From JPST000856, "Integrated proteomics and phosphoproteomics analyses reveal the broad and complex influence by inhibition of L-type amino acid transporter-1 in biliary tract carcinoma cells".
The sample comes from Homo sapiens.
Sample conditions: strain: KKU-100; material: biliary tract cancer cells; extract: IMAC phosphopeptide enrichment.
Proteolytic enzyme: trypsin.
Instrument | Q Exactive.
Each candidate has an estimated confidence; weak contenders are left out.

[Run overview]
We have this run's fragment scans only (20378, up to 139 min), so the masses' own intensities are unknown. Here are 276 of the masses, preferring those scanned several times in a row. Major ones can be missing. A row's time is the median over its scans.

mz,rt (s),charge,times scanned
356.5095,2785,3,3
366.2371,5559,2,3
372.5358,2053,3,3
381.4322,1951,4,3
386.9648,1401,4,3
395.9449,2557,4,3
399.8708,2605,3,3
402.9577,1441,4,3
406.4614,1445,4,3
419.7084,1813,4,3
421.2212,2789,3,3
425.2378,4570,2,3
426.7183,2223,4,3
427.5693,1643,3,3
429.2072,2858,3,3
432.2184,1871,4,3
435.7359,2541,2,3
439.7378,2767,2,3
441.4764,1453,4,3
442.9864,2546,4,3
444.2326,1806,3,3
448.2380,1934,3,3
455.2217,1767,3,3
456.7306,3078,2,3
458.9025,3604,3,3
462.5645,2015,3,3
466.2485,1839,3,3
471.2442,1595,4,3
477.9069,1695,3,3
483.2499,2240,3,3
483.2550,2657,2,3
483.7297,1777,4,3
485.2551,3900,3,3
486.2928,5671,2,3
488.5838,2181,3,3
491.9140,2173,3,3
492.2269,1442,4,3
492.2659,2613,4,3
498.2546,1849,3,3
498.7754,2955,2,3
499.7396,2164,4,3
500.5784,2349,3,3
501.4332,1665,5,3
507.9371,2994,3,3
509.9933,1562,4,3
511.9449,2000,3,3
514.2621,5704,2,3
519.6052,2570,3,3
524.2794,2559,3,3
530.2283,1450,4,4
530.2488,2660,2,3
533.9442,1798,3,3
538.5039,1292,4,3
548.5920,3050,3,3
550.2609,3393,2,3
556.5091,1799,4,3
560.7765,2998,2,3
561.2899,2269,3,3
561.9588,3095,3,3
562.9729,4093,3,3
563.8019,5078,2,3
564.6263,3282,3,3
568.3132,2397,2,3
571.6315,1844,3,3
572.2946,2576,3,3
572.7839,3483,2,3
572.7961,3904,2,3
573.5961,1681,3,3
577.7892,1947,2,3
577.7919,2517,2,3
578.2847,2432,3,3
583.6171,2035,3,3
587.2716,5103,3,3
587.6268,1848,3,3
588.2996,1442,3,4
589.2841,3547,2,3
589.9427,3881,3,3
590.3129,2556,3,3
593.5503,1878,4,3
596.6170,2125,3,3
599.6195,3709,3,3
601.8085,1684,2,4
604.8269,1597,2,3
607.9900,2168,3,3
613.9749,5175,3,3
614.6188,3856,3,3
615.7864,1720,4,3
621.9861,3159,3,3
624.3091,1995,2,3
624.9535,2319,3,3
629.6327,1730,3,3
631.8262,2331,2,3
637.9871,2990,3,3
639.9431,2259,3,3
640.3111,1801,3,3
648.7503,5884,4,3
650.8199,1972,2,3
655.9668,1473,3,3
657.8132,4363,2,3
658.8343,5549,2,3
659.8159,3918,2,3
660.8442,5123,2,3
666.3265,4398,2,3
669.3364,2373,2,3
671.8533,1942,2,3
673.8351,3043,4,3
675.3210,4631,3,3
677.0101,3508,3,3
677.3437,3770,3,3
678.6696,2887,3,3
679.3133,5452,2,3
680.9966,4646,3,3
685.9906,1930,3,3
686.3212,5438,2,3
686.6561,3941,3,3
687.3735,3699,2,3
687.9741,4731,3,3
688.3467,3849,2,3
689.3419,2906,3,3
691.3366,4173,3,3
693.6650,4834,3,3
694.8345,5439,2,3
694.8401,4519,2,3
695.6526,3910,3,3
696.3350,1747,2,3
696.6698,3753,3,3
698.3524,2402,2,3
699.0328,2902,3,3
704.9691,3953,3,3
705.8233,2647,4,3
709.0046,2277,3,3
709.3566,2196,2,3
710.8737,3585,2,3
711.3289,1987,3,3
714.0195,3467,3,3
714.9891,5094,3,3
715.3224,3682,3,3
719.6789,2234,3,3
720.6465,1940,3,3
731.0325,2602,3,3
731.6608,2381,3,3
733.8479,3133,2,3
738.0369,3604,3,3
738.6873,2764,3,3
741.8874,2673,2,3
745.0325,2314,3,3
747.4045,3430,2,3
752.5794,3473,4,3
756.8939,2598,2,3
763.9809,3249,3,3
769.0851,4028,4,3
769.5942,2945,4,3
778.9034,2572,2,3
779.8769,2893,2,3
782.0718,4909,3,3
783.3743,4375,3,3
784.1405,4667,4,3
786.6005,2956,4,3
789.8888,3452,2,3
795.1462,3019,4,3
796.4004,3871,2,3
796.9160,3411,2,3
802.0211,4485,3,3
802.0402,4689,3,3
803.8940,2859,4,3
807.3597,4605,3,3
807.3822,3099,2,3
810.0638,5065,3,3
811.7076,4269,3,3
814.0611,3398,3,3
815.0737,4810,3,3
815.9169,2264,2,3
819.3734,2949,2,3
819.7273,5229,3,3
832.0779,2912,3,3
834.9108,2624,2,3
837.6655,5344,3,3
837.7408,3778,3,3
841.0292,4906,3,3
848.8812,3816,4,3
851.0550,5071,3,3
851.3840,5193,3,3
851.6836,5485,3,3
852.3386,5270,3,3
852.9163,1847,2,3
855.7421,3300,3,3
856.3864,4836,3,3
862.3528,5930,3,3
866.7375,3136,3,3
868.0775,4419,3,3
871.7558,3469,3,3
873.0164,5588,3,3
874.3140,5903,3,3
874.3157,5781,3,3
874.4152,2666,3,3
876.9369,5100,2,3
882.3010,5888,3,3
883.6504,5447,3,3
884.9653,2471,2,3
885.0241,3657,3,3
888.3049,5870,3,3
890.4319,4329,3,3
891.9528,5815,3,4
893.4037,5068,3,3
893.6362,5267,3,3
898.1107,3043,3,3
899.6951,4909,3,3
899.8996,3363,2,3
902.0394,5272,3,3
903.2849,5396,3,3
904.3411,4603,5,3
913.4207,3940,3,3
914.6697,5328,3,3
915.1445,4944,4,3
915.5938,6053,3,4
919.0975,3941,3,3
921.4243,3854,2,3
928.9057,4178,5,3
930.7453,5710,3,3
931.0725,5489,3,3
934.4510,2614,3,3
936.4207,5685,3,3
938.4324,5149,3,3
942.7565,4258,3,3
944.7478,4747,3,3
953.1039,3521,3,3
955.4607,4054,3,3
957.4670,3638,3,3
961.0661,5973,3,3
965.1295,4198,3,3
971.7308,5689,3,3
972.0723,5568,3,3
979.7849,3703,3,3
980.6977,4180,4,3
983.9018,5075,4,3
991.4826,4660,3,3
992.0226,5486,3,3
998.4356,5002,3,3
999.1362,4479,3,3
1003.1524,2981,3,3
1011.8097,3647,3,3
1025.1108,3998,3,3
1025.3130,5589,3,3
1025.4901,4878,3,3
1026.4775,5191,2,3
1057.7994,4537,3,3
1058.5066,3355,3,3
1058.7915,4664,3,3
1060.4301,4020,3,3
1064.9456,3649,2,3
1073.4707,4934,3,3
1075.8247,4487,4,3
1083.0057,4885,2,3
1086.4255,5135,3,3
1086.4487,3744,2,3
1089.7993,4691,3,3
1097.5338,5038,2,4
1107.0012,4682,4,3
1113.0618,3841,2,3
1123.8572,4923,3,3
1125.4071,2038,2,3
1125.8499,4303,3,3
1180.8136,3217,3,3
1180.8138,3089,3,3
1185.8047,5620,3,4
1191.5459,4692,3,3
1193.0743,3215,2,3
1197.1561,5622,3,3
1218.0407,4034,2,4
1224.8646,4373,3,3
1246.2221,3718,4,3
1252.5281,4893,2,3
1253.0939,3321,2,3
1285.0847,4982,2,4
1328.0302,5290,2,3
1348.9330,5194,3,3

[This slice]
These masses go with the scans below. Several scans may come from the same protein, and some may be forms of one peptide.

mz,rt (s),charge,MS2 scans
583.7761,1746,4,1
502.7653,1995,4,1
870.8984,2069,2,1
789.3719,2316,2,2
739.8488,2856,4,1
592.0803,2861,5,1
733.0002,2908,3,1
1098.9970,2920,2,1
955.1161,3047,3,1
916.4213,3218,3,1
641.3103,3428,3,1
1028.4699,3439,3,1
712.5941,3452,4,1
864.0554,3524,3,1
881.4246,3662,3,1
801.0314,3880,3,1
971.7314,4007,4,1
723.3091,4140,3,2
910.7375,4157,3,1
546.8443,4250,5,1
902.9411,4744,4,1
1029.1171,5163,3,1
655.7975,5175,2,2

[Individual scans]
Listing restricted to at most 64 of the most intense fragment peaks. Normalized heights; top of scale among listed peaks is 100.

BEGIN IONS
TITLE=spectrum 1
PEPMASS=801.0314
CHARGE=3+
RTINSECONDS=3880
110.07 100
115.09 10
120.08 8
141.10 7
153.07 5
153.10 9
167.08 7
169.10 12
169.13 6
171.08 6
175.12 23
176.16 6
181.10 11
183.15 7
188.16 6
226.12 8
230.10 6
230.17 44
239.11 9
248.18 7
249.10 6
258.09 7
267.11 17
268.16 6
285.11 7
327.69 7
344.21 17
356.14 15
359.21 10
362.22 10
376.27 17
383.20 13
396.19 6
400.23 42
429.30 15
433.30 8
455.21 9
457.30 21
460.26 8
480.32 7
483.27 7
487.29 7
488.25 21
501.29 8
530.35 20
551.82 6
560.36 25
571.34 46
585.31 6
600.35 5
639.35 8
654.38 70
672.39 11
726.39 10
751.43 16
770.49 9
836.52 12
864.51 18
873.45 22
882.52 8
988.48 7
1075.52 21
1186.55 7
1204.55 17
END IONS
Best candidate: [TMT6plex]-GGLNT[Phospho]PLHESDFSGVT[Phospho]PQR (95%)
From: Cell division cycle 5-like protein (CDC5L, Q99459)
Assignments: 175.12 is y1, 400.23 is y3, 344.21 is b2, 457.30 is b3, 571.34 is b4, 383.20 is y3-NH3, 483.27 is y4-H3PO4, 639.35 is y6-H3PO4, 726.39 is y7-H3PO4, 873.45 is y8-H3PO4, 988.48 is y9-H3PO4, 1075.52 is y10-H3PO4, 1204.55 is y11-H3PO4, 654.38 is b5-H3PO4, 751.43 is b6-H3PO4, 864.51 is b7-H3PO4, 501.29 is b8-H3PO4^2+, 429.30 is a3, 226.12 is PQ internal, 239.11 is HE-CO internal, 249.10 is HE-H2O internal, 267.11 is HE internal, 110.07 is immonium H, 120.08 is immonium F, 230.17 is intact tag

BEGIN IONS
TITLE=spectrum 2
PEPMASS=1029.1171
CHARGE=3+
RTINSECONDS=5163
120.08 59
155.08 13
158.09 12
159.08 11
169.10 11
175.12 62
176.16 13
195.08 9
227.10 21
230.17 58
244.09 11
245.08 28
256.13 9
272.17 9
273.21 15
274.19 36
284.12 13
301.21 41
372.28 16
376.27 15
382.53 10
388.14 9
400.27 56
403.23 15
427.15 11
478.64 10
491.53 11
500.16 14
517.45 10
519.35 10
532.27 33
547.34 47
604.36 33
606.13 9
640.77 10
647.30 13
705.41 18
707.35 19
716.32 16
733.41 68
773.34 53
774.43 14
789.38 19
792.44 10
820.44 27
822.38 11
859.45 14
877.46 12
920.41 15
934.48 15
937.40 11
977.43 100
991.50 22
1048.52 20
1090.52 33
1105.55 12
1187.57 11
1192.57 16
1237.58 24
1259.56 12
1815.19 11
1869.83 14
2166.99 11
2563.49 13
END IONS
Best candidate: [TMT6plex]-AVFGESGGGGGSGEDEQFLGFGS[Phospho]DEEVR (99%)
From: Histone-lysine N-methyltransferase 2A (KMT2A, Q03164)
Assignments: 175.12 is y1, 274.19 is y2, 403.23 is y3, 532.27 is y4, 647.30 is y5, 301.21 is b1, 400.27 is b2, 547.34 is b3, 604.36 is b4, 733.41 is b5, 820.44 is b6, 877.46 is b7, 934.48 is b8, 991.50 is b9, 1048.52 is b10, 1105.55 is b11, 1192.57 is b12, 158.09 is y1-NH3, 716.32 is y6-H3PO4, 773.34 is y7-H3PO4, 920.41 is y8-H3PO4, 977.43 is y9-H3PO4, 1090.52 is y10-H3PO4, 1237.58 is y11-H3PO4, 859.45 is b7-H2O, 273.21 is a1, 372.28 is a2, 519.35 is a3, 705.41 is a5, 792.44 is a6, 245.08 is ED internal, 120.08 is immonium F, 230.17 is intact tag

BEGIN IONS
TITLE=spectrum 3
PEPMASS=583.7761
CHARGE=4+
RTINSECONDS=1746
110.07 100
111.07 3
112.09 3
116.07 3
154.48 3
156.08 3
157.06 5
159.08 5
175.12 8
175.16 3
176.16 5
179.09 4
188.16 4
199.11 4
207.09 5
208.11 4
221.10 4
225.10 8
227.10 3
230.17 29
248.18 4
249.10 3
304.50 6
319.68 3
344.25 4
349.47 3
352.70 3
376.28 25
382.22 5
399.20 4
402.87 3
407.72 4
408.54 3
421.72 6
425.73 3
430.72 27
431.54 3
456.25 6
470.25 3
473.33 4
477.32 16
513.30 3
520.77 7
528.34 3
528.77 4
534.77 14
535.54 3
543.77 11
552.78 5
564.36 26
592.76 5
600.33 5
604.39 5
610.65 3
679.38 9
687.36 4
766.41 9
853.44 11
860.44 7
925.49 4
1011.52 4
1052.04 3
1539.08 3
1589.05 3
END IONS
Best candidate: [TMT6plex]-RGSSSSS[Phospho]PEHSASSDSTK[TMT6plex] (85%) / [TMT6plex]-RGSSSS[Phospho]SPEHSASSDSTK[TMT6plex] (15%)
From: Ubiquitin carboxyl-terminal hydrolase 36 (USP36, Q9P275)
Assignments (best match): 376.28 is y1, 477.32 is y2, 564.36 is y3, 679.38 is y4, 766.41 is y5, 853.44 is y6, 1011.52 is y8, 352.70 is b5^2+, 592.76 is b9^2+, 513.30 is b3-NH3, 600.33 is b4-NH3, 687.36 is b5-NH3, 860.44 is b7-H3PO4, 430.72 is b7-H3PO4^2+, 543.77 is b9-H3PO4^2+, 159.08 is SA internal, 199.11 is PE-CO internal, 207.09 is HS-H2O internal, 225.10 is HS internal, 227.10 is PE internal, 110.07 is immonium H, 112.09 is immonium R-NH3, 230.17 is intact tag

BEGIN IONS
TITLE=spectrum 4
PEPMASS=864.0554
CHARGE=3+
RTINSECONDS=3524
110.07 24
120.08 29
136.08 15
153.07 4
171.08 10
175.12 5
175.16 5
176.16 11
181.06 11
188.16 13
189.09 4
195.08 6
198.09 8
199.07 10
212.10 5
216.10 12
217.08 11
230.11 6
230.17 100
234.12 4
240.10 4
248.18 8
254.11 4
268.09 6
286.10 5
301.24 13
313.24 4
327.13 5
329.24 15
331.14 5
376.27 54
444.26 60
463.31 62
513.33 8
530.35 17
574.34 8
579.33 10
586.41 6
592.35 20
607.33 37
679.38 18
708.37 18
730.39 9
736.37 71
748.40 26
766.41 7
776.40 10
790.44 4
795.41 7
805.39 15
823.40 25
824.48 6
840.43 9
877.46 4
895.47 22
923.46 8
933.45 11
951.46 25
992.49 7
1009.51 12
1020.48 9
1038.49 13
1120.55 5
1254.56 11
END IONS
Best candidate: [TMT6plex]-VDYESQSTDTQNFS[Phospho]SESK[TMT6plex] (95%)
From: Insulin-like growth factor-binding protein 3 (IGFBP3, P17936)
Assignments: 376.27 is y1, 463.31 is y2, 592.35 is y3, 679.38 is y4, 329.24 is b1, 444.26 is b2, 607.33 is b3, 736.37 is b4, 823.40 is b5, 951.46 is b6, 1038.49 is b7, 1254.56 is b9, 574.34 is y3-H2O, 748.40 is y5-H3PO4, 895.47 is y6-H3PO4, 1009.51 is y7-H3PO4, 805.39 is b5-H2O, 933.45 is b6-H2O, 1020.48 is b7-H2O, 301.24 is a1, 579.33 is a3, 708.37 is a4, 795.41 is a5, 923.46 is a6, 171.08 is ST-H2O internal, 189.09 is ST internal, 198.09 is SQ-H2O internal, 199.07 is ES-H2O internal, 212.10 is TQ-H2O internal, 216.10 is SQ internal, 217.08 is ES internal, 230.11 is TQ internal, 120.08 is immonium F, 136.08 is immonium Y, 230.17 is intact tag

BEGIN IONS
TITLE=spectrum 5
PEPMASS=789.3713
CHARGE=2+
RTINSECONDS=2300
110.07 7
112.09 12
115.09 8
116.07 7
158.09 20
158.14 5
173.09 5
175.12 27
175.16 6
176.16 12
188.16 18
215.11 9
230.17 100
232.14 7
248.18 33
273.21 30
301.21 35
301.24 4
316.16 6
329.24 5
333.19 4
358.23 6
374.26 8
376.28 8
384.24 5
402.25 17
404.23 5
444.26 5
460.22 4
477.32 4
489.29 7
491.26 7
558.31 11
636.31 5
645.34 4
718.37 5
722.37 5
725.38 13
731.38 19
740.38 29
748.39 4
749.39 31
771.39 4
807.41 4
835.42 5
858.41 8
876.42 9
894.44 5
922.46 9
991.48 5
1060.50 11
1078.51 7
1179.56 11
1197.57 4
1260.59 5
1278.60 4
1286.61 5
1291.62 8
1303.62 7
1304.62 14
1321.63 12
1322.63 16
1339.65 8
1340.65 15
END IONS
Best candidate: [TMT6plex]-ATSS[Phospho]SSGSLSATGR (95%)
From: Lamin-B2 (LMNB2, Q03252)
Assignments: 175.12 is y1, 232.14 is y2, 333.19 is y3, 404.23 is y4, 491.26 is y5, 748.39 is y8, 835.42 is y9, 922.46 is y10, 301.21 is b1, 402.25 is b2, 489.29 is b3, 158.09 is y1-NH3, 215.11 is y2-NH3, 316.16 is y3-NH3, 991.48 is y11-H3PO4, 1078.51 is y12-H3PO4, 1179.56 is y13-H3PO4, 384.24 is b2-H2O, 558.31 is b4-H3PO4, 645.34 is b5-H3PO4, 876.42 is b8-H3PO4, 273.21 is a1, 374.26 is a2, 740.38 is precursor-H3PO4^2+, 173.09 is AT internal, 112.09 is immonium R-NH3, 230.17 is intact tag

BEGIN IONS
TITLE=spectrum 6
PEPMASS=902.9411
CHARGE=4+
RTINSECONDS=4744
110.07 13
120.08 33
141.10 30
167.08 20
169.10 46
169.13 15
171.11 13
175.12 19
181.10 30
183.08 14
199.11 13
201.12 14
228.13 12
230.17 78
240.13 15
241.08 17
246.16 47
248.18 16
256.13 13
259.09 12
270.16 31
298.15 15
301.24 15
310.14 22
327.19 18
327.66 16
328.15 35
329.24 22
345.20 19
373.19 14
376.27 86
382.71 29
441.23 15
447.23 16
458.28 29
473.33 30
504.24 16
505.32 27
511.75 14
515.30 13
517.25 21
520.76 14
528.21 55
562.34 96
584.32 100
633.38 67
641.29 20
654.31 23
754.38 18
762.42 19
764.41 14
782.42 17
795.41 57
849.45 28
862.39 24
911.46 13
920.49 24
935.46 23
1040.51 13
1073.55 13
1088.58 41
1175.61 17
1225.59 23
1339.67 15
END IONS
Best candidate: [TMT6plex]-VEGS[Phospho]PTEEANLPTELQDNSLSPAASEAGEK[TMT6plex] (98%)
From: Lipopolysaccharide-responsive and beige-like anchor protein (LRBA, P50851)
Assignments: 376.27 is y1, 505.32 is y2, 562.34 is y3, 633.38 is y4, 762.42 is y5, 849.45 is y6, 920.49 is y7, 1088.58 is y9, 1175.61 is y10, 329.24 is b1, 458.28 is b2, 515.30 is b3, 584.32 is b4-H3PO4, 782.42 is b6-H3PO4, 862.39 is b6-H2O, 911.46 is b7-H3PO4, 1040.51 is b8-H3PO4, 1225.59 is b10-H3PO4, 301.24 is a1, 240.13 is PAA internal, 256.13 is SPA internal, 310.14 is PTE-H2O internal, 328.15 is PTE internal, 441.23 is LPTE internal, 230.17 is intact tag

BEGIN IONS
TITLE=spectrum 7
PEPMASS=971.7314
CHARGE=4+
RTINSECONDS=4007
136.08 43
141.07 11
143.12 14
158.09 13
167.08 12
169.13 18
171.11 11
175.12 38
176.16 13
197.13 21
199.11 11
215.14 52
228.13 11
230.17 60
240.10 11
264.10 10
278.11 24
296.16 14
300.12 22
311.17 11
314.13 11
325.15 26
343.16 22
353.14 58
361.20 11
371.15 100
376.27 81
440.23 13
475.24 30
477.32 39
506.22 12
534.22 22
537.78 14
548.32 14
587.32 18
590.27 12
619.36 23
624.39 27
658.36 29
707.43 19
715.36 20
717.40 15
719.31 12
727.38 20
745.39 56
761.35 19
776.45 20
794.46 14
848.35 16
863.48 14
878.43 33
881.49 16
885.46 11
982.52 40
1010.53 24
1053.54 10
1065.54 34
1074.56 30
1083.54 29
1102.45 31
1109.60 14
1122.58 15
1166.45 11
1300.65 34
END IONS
Best candidate: [TMT6plex]-VEEASPPAVQQPTDPAS[Phospho]PTVATTPEPVGSDAGDK[TMT6plex] (45%) / [TMT6plex]-VEEASPPAVQQPTDPASPTVATT[Phospho]PEPVGSDAGDK[TMT6plex] (25%) / [TMT6plex]-VEEASPPAVQQPT[Phospho]DPASPTVATTPEPVGSDAGDK[TMT6plex] (10%) / [TMT6plex]-VEEASPPAVQQPTDPASPT[Phospho]VATTPEPVGSDAGDK[TMT6plex] (5%)
From: DNA (cytosine-5)-methyltransferase 3A (DNMT3A, Q9Y6K1)
Assignments (best match): 376.27 is y1, 548.32 is y3, 619.36 is y4, 878.43 is y7, 1074.56 is y9, 537.78 is y9^2+, 1300.65 is y11, 587.32 is b3, 658.36 is b4, 745.39 is b5, 1010.53 is b8, 1109.60 is b9, 727.38 is b5-H2O, 717.40 is a5, 314.13 is PTD internal, 230.17 is intact tag

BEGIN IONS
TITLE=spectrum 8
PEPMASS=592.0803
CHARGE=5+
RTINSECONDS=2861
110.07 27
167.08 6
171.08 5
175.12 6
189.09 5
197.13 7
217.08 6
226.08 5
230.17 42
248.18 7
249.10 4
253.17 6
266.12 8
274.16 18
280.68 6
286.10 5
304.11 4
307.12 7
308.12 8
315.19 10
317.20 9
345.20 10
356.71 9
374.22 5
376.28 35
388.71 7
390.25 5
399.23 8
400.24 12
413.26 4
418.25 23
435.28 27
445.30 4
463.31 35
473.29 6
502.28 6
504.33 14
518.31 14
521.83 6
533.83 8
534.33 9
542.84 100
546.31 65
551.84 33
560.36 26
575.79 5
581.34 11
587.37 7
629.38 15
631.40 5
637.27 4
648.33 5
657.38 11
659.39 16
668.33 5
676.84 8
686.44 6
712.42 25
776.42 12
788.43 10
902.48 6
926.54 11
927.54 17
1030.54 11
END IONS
Best candidate: [TMT6plex]-STQIENQHQGAQDTSDLM[Oxidation]S[Phospho]PSK[TMT6plex] (99%)
From: Integrator complex subunit 10 (INTS10, Q9NVR2)
Assignments: 376.28 is y1, 463.31 is y2, 560.36 is y3, 280.68 is y3^2+, 317.20 is b1, 418.25 is b2, 546.31 is b3, 659.39 is b4, 788.43 is b5, 902.48 is b6, 1030.54 is b7, 648.33 is b9^2+, 676.84 is b10^2+, 445.30 is y2-H2O, 629.38 is y4-H3PO4, 315.19 is y4-H3PO4^2+, 776.42 is y5-H3PO4, 388.71 is y5-H3PO4^2+, 400.24 is b2-H2O, 575.79 is b8-NH3^2+, 668.33 is b10-NH3^2+, 390.25 is a2, 518.31 is a3, 631.40 is a4, 171.08 is TS-H2O internal, 189.09 is TS internal, 217.08 is DT internal, 266.12 is QH internal, 286.10 is DTS-H2O internal, 304.11 is DTS internal, 110.07 is immonium H, 230.17 is intact tag

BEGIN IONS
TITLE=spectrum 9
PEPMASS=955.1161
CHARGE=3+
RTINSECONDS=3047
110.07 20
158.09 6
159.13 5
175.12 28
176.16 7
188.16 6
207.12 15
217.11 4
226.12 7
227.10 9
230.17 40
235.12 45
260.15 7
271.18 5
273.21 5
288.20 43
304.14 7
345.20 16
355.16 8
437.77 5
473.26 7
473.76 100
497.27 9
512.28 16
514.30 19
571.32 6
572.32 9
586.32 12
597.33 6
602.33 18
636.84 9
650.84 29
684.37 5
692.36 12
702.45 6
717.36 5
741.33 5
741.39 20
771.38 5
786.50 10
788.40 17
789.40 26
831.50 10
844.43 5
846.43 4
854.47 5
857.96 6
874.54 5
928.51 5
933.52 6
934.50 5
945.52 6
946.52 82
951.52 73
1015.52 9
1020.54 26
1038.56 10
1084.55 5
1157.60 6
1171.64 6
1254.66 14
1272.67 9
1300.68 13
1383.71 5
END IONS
Best candidate: [TMT6plex]-DK[TMT6plex]EDPQEM[Oxidation]PHS[Phospho]PLGSM[Oxidation]PEIR (98%)
From: Sp110 nuclear body protein (SP110, Q9HB58)
Assignments: 175.12 is y1, 288.20 is y2, 514.30 is y4, 1015.52 is y9, 345.20 is b1, 702.45 is b2, 831.50 is b3, 946.52 is b4, 473.76 is b4^2+, 1171.64 is b6, 586.32 is b6^2+, 1300.68 is b7, 650.84 is b7^2+, 158.09 is y1-NH3, 271.18 is y2-NH3, 497.27 is y4-NH3, 597.33 is y5-CH4SO, 684.37 is y6-CH4SO, 741.39 is y7-CH4SO, 854.47 is y8-CH4SO, 951.52 is y9-CH4SO, 1084.55 is y10-H3PO4, 928.51 is b4-H2O, 1383.71 is b8-CH4SO, 1272.67 is a7, 207.12 is PH-CO internal, 226.12 is PQ internal, 227.10 is PE internal, 235.12 is PH internal, 355.16 is PQE internal, 602.33 is K[TMT6plex]ED internal, 110.07 is immonium H, 230.17 is intact tag

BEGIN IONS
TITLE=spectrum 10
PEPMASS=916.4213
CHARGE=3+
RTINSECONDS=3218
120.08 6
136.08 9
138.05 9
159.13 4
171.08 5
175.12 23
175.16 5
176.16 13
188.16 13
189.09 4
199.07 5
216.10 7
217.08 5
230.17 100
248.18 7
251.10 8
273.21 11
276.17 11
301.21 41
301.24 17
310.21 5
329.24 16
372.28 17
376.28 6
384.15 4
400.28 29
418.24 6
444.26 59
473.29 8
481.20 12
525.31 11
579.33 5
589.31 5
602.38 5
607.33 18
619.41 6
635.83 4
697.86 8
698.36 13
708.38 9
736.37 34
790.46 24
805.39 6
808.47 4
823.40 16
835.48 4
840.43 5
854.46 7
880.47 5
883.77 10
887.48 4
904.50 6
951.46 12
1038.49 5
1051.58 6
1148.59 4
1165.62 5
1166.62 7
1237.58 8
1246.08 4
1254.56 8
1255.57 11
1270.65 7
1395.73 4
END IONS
Best candidate: [TMT6plex]-VDYESQSTDTQNFS[Phospho]SESK[TMT6plex]R picked at isotope +1 (95%)
From: Insulin-like growth factor-binding protein 3 (IGFBP3, P17936)
Assignments: 175.12 is y1, 619.41 is y3, 310.21 is y3^2+, 835.48 is y5, 418.24 is y5^2+, 329.24 is b1, 444.26 is b2, 607.33 is b3, 736.37 is b4, 823.40 is b5, 951.46 is b6, 1038.49 is b7, 1254.56 is b9, 602.38 is y3-NH3, 904.50 is y6-H3PO4, 1051.58 is y7-H3PO4, 1165.62 is y8-H3PO4, 697.86 is y10-H3PO4^2+, 589.31 is b3-H2O, 805.39 is b5-H2O, 1237.58 is b18-H3PO4^2+, 301.24 is a1, 579.33 is a3, 708.38 is a4, 171.08 is ST-H2O internal, 189.09 is ST internal, 199.07 is ES-H2O internal, 216.10 is SQ internal, 217.08 is ES internal, 120.08 is immonium F, 136.08 is immonium Y, 230.17 is intact tag, 698.36 is y10-H3PO4^2+ 13C, 1166.62 is y8-H3PO4 13C, 1255.57 is b9 13C

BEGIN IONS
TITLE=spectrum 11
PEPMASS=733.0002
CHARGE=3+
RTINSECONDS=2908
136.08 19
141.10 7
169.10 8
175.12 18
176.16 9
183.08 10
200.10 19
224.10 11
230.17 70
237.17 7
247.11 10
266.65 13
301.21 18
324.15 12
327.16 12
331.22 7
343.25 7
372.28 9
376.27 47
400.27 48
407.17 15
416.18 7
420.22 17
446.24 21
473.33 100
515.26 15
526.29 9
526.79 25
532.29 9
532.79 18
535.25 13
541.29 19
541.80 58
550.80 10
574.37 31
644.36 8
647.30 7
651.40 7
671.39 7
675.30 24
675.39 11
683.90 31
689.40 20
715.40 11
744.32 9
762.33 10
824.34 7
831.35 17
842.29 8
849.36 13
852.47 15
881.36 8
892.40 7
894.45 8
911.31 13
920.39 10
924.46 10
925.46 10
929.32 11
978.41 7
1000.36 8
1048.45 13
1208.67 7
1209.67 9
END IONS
Best candidate: [TMT6plex]-TDS[Phospho]C[Carbamidomethyl]SSAQAQYDTPK[TMT6plex] (98%)
From: Discoidin, CUB and LCCL domain-containing protein 2 (DCBLD2, Q96PD2)
Assignments: 376.27 is y1, 473.33 is y2, 237.17 is y2^2+, 574.37 is y3, 689.40 is y4, 852.47 is y5, 526.29 is y7^2+, 331.22 is b1, 446.24 is b2, 671.39 is y4-H2O, 515.26 is b3-H3PO4, 675.30 is b4-H3PO4, 762.33 is b5-H3PO4, 842.29 is b5-H2O, 849.36 is b6-H3PO4, 929.32 is b6-H2O, 920.39 is b7-H3PO4, 1000.36 is b7-H2O, 1048.45 is b8-H3PO4, 136.08 is immonium Y, 230.17 is intact tag

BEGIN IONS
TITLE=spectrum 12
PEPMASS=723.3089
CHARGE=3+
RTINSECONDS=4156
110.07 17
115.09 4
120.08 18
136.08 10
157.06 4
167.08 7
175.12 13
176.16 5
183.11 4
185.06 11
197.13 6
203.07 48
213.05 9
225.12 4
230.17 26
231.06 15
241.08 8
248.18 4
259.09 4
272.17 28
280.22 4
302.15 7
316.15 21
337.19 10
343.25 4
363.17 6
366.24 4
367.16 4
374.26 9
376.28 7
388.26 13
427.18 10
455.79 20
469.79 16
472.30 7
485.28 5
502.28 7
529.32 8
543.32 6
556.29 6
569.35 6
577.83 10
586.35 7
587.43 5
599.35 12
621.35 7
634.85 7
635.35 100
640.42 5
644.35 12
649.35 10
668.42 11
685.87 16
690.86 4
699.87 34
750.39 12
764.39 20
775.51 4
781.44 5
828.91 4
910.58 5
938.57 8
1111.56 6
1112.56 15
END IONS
Best candidate: [TMT6plex]-K[TMT6plex]STYFS[Phospho]DEEELS[Phospho]D (99%)
From: Zinc finger CCHC-type and RNA-binding motif-containing protein 1 (ZCRB1, Q8TBF4)
Assignments: 587.43 is b1, 775.51 is b3, 388.26 is b3^2+, 938.57 is b4, 469.79 is b4^2+, 543.32 is b5^2+, 203.07 is y2-H3PO4, 316.15 is y3-H3PO4, 577.83 is b6-H3PO4^2+, 635.35 is b7-H3PO4^2+, 699.87 is b8-H3PO4^2+, 764.39 is b9-H3PO4^2+, 828.91 is b10-H3PO4^2+, 910.58 is a4, 241.08 is EE-H2O internal, 259.09 is EE internal, 120.08 is immonium F, 136.08 is immonium Y, 230.17 is intact tag

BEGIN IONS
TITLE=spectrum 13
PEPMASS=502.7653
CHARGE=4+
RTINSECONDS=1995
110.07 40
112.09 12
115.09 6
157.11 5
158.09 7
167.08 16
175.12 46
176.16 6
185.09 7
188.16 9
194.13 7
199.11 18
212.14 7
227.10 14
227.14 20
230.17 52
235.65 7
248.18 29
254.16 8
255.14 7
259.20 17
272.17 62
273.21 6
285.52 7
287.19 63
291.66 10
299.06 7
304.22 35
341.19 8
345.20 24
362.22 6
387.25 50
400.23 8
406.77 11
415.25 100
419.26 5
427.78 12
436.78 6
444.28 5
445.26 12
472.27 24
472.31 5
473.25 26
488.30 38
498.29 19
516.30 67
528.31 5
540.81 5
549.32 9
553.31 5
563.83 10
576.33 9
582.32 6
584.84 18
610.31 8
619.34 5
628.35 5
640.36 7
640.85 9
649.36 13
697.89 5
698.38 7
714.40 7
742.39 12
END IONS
Best candidate: [TMT6plex]-GQTPEAGADK[TMT6plex]RS[Phospho]PR (99%)
From: Sperm-associated antigen 1 (SPAG1, Q07617)
Assignments: 175.12 is y1, 272.17 is y2, 287.19 is b1, 415.25 is b2, 516.30 is b3, 742.39 is b5, 157.11 is y1-H2O, 158.09 is y1-NH3, 254.16 is y2-H2O, 255.14 is y2-NH3, 341.19 is y3-H3PO4, 427.78 is y5-H3PO4^2+, 549.32 is y8-H3PO4^2+, 584.84 is y9-H3PO4^2+, 649.36 is y10-H3PO4^2+, 697.89 is y11-H3PO4^2+, 498.29 is b3-H2O, 698.38 is b10-H2O^2+, 259.20 is a1, 387.25 is a2, 488.30 is a3, 714.40 is a5, 199.11 is TP internal, 227.10 is PE internal, 112.09 is immonium R-NH3, 230.17 is intact tag

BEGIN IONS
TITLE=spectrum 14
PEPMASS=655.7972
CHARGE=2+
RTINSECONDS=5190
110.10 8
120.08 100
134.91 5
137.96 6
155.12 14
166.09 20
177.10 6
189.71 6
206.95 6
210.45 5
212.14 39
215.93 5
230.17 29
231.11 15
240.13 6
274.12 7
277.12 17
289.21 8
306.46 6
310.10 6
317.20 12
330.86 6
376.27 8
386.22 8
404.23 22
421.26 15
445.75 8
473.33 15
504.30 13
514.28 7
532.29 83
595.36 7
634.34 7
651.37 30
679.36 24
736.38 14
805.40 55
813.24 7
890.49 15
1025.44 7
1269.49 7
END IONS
Best candidate: [TMT6plex]-SSQFGS[Phospho]LEF (99%)
From: Anaphase-promoting complex subunit CDC26 (CDC26, Q8NHZ8)
Assignments: 166.09 is y1, 317.20 is b1, 404.23 is b2, 532.29 is b3, 679.36 is b4, 736.38 is b5, 277.12 is y2-H2O, 386.22 is b2-H2O, 514.28 is b3-H2O, 805.40 is b6-H3PO4, 289.21 is a1, 504.30 is a3, 651.37 is a4, 120.08 is immonium F, 230.17 is intact tag

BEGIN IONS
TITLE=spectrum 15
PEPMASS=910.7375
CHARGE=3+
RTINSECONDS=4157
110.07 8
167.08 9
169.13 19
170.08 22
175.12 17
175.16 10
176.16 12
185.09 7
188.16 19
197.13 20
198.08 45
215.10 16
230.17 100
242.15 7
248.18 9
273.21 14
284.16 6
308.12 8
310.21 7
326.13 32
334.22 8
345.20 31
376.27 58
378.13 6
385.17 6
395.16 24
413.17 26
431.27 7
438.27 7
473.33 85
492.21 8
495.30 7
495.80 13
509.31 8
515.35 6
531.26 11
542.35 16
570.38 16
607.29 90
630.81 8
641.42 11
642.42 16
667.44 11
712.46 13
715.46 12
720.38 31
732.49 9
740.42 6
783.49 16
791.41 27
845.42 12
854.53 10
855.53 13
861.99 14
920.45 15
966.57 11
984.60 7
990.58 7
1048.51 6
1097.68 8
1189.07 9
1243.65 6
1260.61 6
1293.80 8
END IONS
Best candidate: [TMT6plex]-DFDIAEQNES[Phospho]S[Phospho]DEESLRK[TMT6plex] (99%)
From: DnaJ homolog subfamily C member 1 (DNAJC1, Q96KC8)
Assignments: 376.27 is y1, 732.49 is y4, 431.27 is y5^2+, 990.58 is y6, 345.20 is b1, 607.29 is b3, 720.38 is b4, 791.41 is b5, 920.45 is b6, 1048.51 is b7, 515.35 is y2-NH3, 715.46 is y4-NH3, 230.17 is intact tag

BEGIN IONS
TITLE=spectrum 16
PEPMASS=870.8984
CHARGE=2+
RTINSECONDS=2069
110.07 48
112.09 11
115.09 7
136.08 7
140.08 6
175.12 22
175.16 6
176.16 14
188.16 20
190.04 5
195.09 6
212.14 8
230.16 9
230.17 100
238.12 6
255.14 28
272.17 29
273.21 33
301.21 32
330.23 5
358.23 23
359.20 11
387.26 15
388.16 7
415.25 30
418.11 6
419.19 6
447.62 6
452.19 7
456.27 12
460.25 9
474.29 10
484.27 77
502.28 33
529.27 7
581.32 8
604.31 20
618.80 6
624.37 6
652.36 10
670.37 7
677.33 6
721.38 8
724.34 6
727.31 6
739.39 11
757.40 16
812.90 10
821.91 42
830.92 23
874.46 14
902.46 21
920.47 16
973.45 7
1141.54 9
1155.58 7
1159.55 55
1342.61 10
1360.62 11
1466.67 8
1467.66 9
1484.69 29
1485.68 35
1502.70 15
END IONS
Best candidate: [TMT6plex]-AGGSPASYHGS[Phospho]TSPR (60%) / [TMT6plex]-AGGSPAS[Phospho]YHGSTSPR (30%)
From: Isoform 2 of Epsin-2 (EPN2, O95208-2) (or a close relative)
Assignments (best match): 175.12 is y1, 272.17 is y2, 359.20 is y3, 460.25 is y4, 301.21 is b1, 358.23 is b2, 415.25 is b3, 502.28 is b4, 670.37 is b6, 757.40 is b7, 920.47 is b8, 529.27 is b9^2+, 255.14 is y2-NH3, 973.45 is y9-H3PO4, 1141.54 is y11-H3PO4, 1342.61 is y14-H3PO4, 484.27 is b4-H2O, 581.32 is b5-H2O, 652.36 is b6-H2O, 739.39 is b7-H2O, 902.46 is b8-H2O, 273.21 is a1, 330.23 is a2, 387.26 is a3, 474.29 is a4, 821.91 is precursor-H3PO4^2+, 195.09 is HG internal, 388.16 is SYH internal, 419.19 is PASY internal, 110.07 is immonium H, 112.09 is immonium R-NH3, 136.08 is immonium Y, 230.17 is intact tag

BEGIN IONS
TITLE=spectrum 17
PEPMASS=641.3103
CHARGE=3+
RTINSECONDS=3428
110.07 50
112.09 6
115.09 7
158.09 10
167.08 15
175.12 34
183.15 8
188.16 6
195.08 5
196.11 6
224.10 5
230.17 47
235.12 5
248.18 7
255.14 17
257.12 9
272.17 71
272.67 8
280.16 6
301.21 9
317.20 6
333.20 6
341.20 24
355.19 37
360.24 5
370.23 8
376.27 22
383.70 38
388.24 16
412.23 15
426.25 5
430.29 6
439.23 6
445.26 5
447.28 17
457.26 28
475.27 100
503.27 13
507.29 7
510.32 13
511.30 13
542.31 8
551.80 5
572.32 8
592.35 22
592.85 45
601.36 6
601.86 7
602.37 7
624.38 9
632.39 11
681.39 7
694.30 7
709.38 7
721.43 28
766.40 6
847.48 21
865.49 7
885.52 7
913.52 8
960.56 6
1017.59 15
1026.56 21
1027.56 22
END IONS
Best candidate: [TMT6plex]-ASSPHGLGS[Phospho]PLVAS[Phospho]PR (99%)
From: Tensin-4 (TNS4, Q8IZW8)
Assignments: 175.12 is y1, 272.17 is y2, 301.21 is b1, 388.24 is b2, 475.27 is b3, 572.32 is b4, 709.38 is b5, 355.19 is b5^2+, 766.40 is b6, 383.70 is b6^2+, 158.09 is y1-NH3, 255.14 is y2-NH3, 412.23 is y4-H3PO4, 511.30 is y5-H3PO4, 624.38 is y6-H3PO4, 721.43 is y7-H3PO4, 370.23 is b2-H2O, 457.26 is b3-H2O, 503.27 is b9-H3PO4^2+, 551.80 is b10-H3PO4^2+, 360.24 is a2, 447.28 is a3, 681.39 is a5, 235.12 is PH internal, 110.07 is immonium H, 112.09 is immonium R-NH3, 230.17 is intact tag

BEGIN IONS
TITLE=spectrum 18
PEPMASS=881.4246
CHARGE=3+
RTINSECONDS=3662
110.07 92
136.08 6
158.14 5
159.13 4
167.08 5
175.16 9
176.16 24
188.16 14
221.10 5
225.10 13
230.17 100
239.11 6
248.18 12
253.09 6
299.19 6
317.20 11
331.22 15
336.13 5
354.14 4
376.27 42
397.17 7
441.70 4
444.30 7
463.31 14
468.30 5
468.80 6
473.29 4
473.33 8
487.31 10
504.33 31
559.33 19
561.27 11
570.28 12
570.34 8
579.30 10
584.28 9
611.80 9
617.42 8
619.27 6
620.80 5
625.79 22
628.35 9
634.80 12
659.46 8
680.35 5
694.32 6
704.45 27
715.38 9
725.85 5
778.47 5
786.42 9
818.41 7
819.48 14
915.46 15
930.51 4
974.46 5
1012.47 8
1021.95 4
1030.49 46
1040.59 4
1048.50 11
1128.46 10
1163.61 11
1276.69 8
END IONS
Best candidate: [TMT6plex]-TLDS[Phospho]SAEDHTLSEQDSIQK[TMT6plex] (55%) / [TMT6plex]-TLDSS[Phospho]AEDHTLSEQDSIQK[TMT6plex] (45%)
From: Myoneurin (MYNN, Q9NPC7)
Assignments (best match): 376.27 is y1, 504.33 is y2, 617.42 is y3, 704.45 is y4, 819.48 is y5, 1163.61 is y8, 1276.69 is y9, 915.46 is y14^2+, 331.22 is b1, 444.30 is b2, 559.33 is b3, 1128.46 is b8, 487.31 is y2-NH3, 930.51 is y6-NH3, 628.35 is b4-H3PO4, 715.38 is b5-H3PO4, 786.42 is b6-H3PO4, 1030.49 is b8-H3PO4, 584.28 is b9-H3PO4^2+, 634.80 is b10-H3PO4^2+, 221.10 is HT-H2O internal, 225.10 is DH-CO internal, 239.11 is HT internal, 253.09 is DH internal, 336.13 is DHT-H2O internal, 354.14 is DHT internal, 110.07 is immonium H, 230.17 is intact tag

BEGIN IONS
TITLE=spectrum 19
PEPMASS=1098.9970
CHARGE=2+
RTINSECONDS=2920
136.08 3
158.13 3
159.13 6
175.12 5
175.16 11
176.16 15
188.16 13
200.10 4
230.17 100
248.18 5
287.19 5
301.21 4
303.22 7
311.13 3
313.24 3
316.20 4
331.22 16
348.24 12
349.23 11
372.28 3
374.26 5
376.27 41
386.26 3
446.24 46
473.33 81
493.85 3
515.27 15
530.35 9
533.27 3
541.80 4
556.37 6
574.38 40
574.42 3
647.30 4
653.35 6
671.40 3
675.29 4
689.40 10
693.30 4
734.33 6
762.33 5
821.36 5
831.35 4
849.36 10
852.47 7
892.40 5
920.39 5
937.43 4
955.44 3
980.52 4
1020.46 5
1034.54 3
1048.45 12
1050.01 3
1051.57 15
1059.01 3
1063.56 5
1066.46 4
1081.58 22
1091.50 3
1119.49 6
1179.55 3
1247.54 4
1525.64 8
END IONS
Same neutral mass as scan 11, at another charge and at about the same time. A modification may sit on another residue here, which would move the fragments between the two sites. Shared peaks include scan 11's b1, b2, y1, y2, y3, y4 and y5.
Best candidate: [TMT6plex]-TDSC[Carbamidomethyl]S[Phospho]SAQAQYDTPK[TMT6plex] (60%) / [TMT6plex]-TDSC[Carbamidomethyl]SS[Phospho]AQAQYDTPK[TMT6plex] (40%)
From: Discoidin, CUB and LCCL domain-containing protein 2 (DCBLD2, Q96PD2)
Assignments (best match): 376.27 is y1, 473.33 is y2, 574.38 is y3, 689.40 is y4, 852.47 is y5, 980.52 is y6, 1051.57 is y7, 331.22 is b1, 446.24 is b2, 533.27 is b3, 693.30 is b4, 556.37 is y3-H2O, 671.40 is y4-H2O, 515.27 is b3-H2O, 675.29 is b4-H2O, 762.33 is b5-H3PO4, 849.36 is b6-H3PO4, 920.39 is b7-H3PO4, 1048.45 is b8-H3PO4, 1119.49 is b9-H3PO4, 1247.54 is b10-H3PO4, 1525.64 is b12-H3PO4, 303.22 is a1, 1050.01 is precursor-H3PO4^2+, 200.10 is AQ internal, 136.08 is immonium Y, 230.17 is intact tag

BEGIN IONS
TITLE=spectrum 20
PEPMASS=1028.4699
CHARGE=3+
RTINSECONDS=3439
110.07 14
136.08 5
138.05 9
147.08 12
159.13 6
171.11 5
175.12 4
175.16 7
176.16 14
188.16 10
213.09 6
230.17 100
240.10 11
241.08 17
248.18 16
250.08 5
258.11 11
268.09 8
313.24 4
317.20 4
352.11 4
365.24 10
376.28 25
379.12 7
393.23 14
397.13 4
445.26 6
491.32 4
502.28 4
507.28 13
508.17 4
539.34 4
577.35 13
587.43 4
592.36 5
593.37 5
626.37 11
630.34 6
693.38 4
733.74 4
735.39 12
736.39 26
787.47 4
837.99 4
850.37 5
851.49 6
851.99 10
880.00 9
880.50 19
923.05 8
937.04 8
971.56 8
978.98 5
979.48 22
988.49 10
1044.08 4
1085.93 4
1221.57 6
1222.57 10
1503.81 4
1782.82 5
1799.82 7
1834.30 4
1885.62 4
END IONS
Best candidate: unidentified

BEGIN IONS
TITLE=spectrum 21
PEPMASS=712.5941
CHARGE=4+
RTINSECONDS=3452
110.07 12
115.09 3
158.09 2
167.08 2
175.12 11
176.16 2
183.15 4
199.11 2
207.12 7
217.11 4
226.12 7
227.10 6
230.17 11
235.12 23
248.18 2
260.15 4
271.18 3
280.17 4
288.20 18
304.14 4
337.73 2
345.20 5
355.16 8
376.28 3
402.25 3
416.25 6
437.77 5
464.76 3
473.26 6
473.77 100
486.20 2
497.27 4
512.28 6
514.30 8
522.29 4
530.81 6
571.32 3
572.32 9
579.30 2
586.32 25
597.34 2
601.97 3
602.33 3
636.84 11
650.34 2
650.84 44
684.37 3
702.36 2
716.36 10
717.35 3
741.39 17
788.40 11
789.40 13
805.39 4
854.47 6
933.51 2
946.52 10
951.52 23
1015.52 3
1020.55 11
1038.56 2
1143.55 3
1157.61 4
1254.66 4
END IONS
Against scan 9, this peptide measures about 15.98 Da lighter. Shared peaks include scan 9's b4, b4^2+, b6^2+, b7^2+, y1, y2, y4 and y9.
Best candidate: [TMT6plex]-DK[TMT6plex]EDPQEMPHS[Phospho]PLGSM[Oxidation]PEIR (98%)
From: Sp110 nuclear body protein (SP110, Q9HB58)
Assignments: 175.12 is y1, 288.20 is y2, 514.30 is y4, 805.39 is y7, 1015.52 is y9, 345.20 is b1, 416.25 is b3^2+, 946.52 is b4, 473.77 is b4^2+, 522.29 is b5^2+, 586.32 is b6^2+, 650.84 is b7^2+, 716.36 is b8^2+, 158.09 is y1-NH3, 271.18 is y2-NH3, 497.27 is y4-NH3, 597.34 is y5-CH4SO, 684.37 is y6-CH4SO, 741.39 is y7-CH4SO, 854.47 is y8-CH4SO, 951.52 is y9-CH4SO, 464.76 is b4-H2O^2+, 199.11 is PE-CO internal, 207.12 is PH-CO internal, 226.12 is PQ internal, 227.10 is PE internal, 235.12 is PH internal, 355.16 is PQE internal, 486.20 is PQEM internal, 602.33 is K[TMT6plex]ED internal, 110.07 is immonium H, 230.17 is intact tag

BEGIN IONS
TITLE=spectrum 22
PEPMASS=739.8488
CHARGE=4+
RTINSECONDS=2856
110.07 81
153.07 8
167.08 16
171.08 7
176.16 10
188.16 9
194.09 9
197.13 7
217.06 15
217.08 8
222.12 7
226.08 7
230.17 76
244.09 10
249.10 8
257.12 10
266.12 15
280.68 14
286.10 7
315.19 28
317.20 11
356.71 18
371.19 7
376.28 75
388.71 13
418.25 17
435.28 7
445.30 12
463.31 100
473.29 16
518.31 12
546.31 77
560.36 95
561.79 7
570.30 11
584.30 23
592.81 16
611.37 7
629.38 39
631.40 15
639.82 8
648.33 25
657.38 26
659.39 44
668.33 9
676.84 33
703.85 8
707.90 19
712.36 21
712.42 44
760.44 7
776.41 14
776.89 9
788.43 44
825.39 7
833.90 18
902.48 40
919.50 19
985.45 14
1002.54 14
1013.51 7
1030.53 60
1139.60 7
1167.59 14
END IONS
The same neutral mass as scan 8, at another charge and at about the same time. Recurring here: scan 8's b6, b7, b9^2+, b10^2+, y1, y2, y3 and y3^2+.
Best candidate: [TMT6plex]-STQIENQHQGAQDTSDLM[Oxidation]S[Phospho]PSK[TMT6plex] (99%)
From: Integrator complex subunit 10 (INTS10, Q9NVR2)
Assignments: 376.28 is y1, 463.31 is y2, 560.36 is y3, 280.68 is y3^2+, 317.20 is b1, 418.25 is b2, 546.31 is b3, 659.39 is b4, 788.43 is b5, 902.48 is b6, 1030.53 is b7, 1167.59 is b8, 584.30 is b8^2+, 648.33 is b9^2+, 676.84 is b10^2+, 712.36 is b11^2+, 833.90 is b13^2+, 985.45 is b16^2+, 445.30 is y2-H2O, 629.38 is y4-H3PO4, 315.19 is y4-H3PO4^2+, 776.41 is y5-H3PO4, 388.71 is y5-H3PO4^2+, 1013.51 is b7-NH3, 639.82 is b9-NH3^2+, 668.33 is b10-NH3^2+, 703.85 is b11-NH3^2+, 825.39 is b13-NH3^2+, 518.31 is a3, 631.40 is a4, 760.44 is a5, 1002.54 is a7, 1139.60 is a8, 217.08 is DT internal, 226.08 is EN-H2O internal, 244.09 is EN internal, 257.12 is QGA internal, 266.12 is QH internal, 371.19 is QIE internal, 110.07 is immonium H, 230.17 is intact tag

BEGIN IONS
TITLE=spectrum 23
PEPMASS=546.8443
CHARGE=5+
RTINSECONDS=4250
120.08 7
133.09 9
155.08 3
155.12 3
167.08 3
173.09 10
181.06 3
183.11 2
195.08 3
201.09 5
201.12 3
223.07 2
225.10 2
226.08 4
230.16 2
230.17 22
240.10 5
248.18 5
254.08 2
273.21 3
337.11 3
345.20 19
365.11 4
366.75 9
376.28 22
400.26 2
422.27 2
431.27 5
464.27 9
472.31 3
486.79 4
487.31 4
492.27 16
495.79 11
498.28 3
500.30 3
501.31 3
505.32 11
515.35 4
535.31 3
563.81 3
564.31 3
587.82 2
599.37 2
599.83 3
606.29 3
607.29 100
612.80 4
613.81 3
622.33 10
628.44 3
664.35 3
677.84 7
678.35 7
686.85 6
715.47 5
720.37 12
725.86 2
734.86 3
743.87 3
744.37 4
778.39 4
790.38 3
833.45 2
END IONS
Same neutral mass as scan 15, at another charge, but 2 min later. The peaks in common include that scan's b1, b3, b4, y1 and y5^2+.
Best candidate: [TMT6plex]-DFDIAEQNES[Phospho]S[Phospho]DEESLRK[TMT6plex] (95%)
From: DnaJ homolog subfamily C member 1 (DNAJC1, Q96KC8)
Assignments: 376.28 is y1, 366.75 is y4^2+, 431.27 is y5^2+, 495.79 is y6^2+, 345.20 is b1, 492.27 is b2, 607.29 is b3, 720.37 is b4, 515.35 is y2-NH3, 628.44 is y3-NH3, 715.47 is y4-NH3, 422.27 is y5-H2O^2+, 486.79 is y6-H2O^2+, 587.82 is y8-H3PO4^2+, 464.27 is a2, 173.09 is AE-CO internal, 183.11 is SL-H2O internal, 201.09 is AE internal, 201.12 is SL internal, 120.08 is immonium F, 230.17 is intact tag

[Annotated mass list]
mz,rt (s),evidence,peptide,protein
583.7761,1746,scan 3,[TMT6plex]-RGSSSSS[Phospho]PEHSASSDSTK[TMT6plex] (site uncertain),USP36
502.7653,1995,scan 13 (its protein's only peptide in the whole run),[TMT6plex]-GQTPEAGADK[TMT6plex]RS[Phospho]PR,SPAG1 (rests on one peptide)
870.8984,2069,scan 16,[TMT6plex]-AGGSPASYHGS[Phospho]TSPR (site uncertain),EPN2 (or a close relative)
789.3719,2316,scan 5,[TMT6plex]-ATSS[Phospho]SSGSLSATGR,LMNB2
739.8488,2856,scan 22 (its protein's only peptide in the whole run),[TMT6plex]-STQIENQHQGAQDTSDLM[Oxidation]S[Phospho]PSK[TMT6plex],INTS10 (rests on one peptide)
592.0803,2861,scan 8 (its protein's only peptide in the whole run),[TMT6plex]-STQIENQHQGAQDTSDLM[Oxidation]S[Phospho]PSK[TMT6plex],INTS10 (rests on one peptide)
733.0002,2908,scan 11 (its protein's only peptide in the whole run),[TMT6plex]-TDS[Phospho]C[Carbamidomethyl]SSAQAQYDTPK[TMT6plex],DCBLD2 (rests on one peptide)
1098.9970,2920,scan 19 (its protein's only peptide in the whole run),[TMT6plex]-TDSC[Carbamidomethyl]S[Phospho]SAQAQYDTPK[TMT6plex] (site uncertain),DCBLD2 (rests on one peptide)
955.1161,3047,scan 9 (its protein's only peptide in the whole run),[TMT6plex]-DK[TMT6plex]EDPQEM[Oxidation]PHS[Phospho]PLGSM[Oxidation]PEIR,SP110 (rests on one peptide)
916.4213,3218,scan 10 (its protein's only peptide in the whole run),[TMT6plex]-VDYESQSTDTQNFS[Phospho]SESK[TMT6plex]R picked at isotope +1,IGFBP3 (rests on one peptide)
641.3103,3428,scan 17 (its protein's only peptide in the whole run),[TMT6plex]-ASSPHGLGS[Phospho]PLVAS[Phospho]PR,TNS4 (rests on one peptide)
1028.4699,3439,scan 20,unassigned,-
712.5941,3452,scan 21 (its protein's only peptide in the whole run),[TMT6plex]-DK[TMT6plex]EDPQEMPHS[Phospho]PLGSM[Oxidation]PEIR,SP110 (rests on one peptide)
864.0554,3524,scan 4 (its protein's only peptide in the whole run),[TMT6plex]-VDYESQSTDTQNFS[Phospho]SESK[TMT6plex],IGFBP3 (rests on one peptide)
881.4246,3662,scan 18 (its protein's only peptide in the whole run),[TMT6plex]-TLDS[Phospho]SAEDHTLSEQDSIQK[TMT6plex] (site uncertain),MYNN (rests on one peptide)
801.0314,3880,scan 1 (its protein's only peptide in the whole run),[TMT6plex]-GGLNT[Phospho]PLHESDFSGVT[Phospho]PQR,CDC5L (rests on one peptide)
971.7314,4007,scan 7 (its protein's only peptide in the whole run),[TMT6plex]-VEEASPPAVQQPTDPAS[Phospho]PTVATTPEPVGSDAGDK[TMT6plex] (site uncertain),DNMT3A (rests on one peptide)
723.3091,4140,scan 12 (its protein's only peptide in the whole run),[TMT6plex]-K[TMT6plex]STYFS[Phospho]DEEELS[Phospho]D,ZCRB1 (rests on one peptide)
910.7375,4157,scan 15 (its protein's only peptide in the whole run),[TMT6plex]-DFDIAEQNES[Phospho]S[Phospho]DEESLRK[TMT6plex],DNAJC1 (rests on one peptide)
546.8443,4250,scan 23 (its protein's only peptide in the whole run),[TMT6plex]-DFDIAEQNES[Phospho]S[Phospho]DEESLRK[TMT6plex],DNAJC1 (rests on one peptide)
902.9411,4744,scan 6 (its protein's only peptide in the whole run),[TMT6plex]-VEGS[Phospho]PTEEANLPTELQDNSLSPAASEAGEK[TMT6plex],LRBA (rests on one peptide)
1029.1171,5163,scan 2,[TMT6plex]-AVFGESGGGGGSGEDEQFLGFGS[Phospho]DEEVR,KMT2A
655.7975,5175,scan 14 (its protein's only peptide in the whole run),[TMT6plex]-SSQFGS[Phospho]LEF,CDC26 (rests on one peptide)

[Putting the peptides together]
- Scans 4 and 10: 2 peptides of Insulin-like growth factor-binding protein 3 (IGFBP3, P17936). These scans cover residues 188-206 of its 291 residues.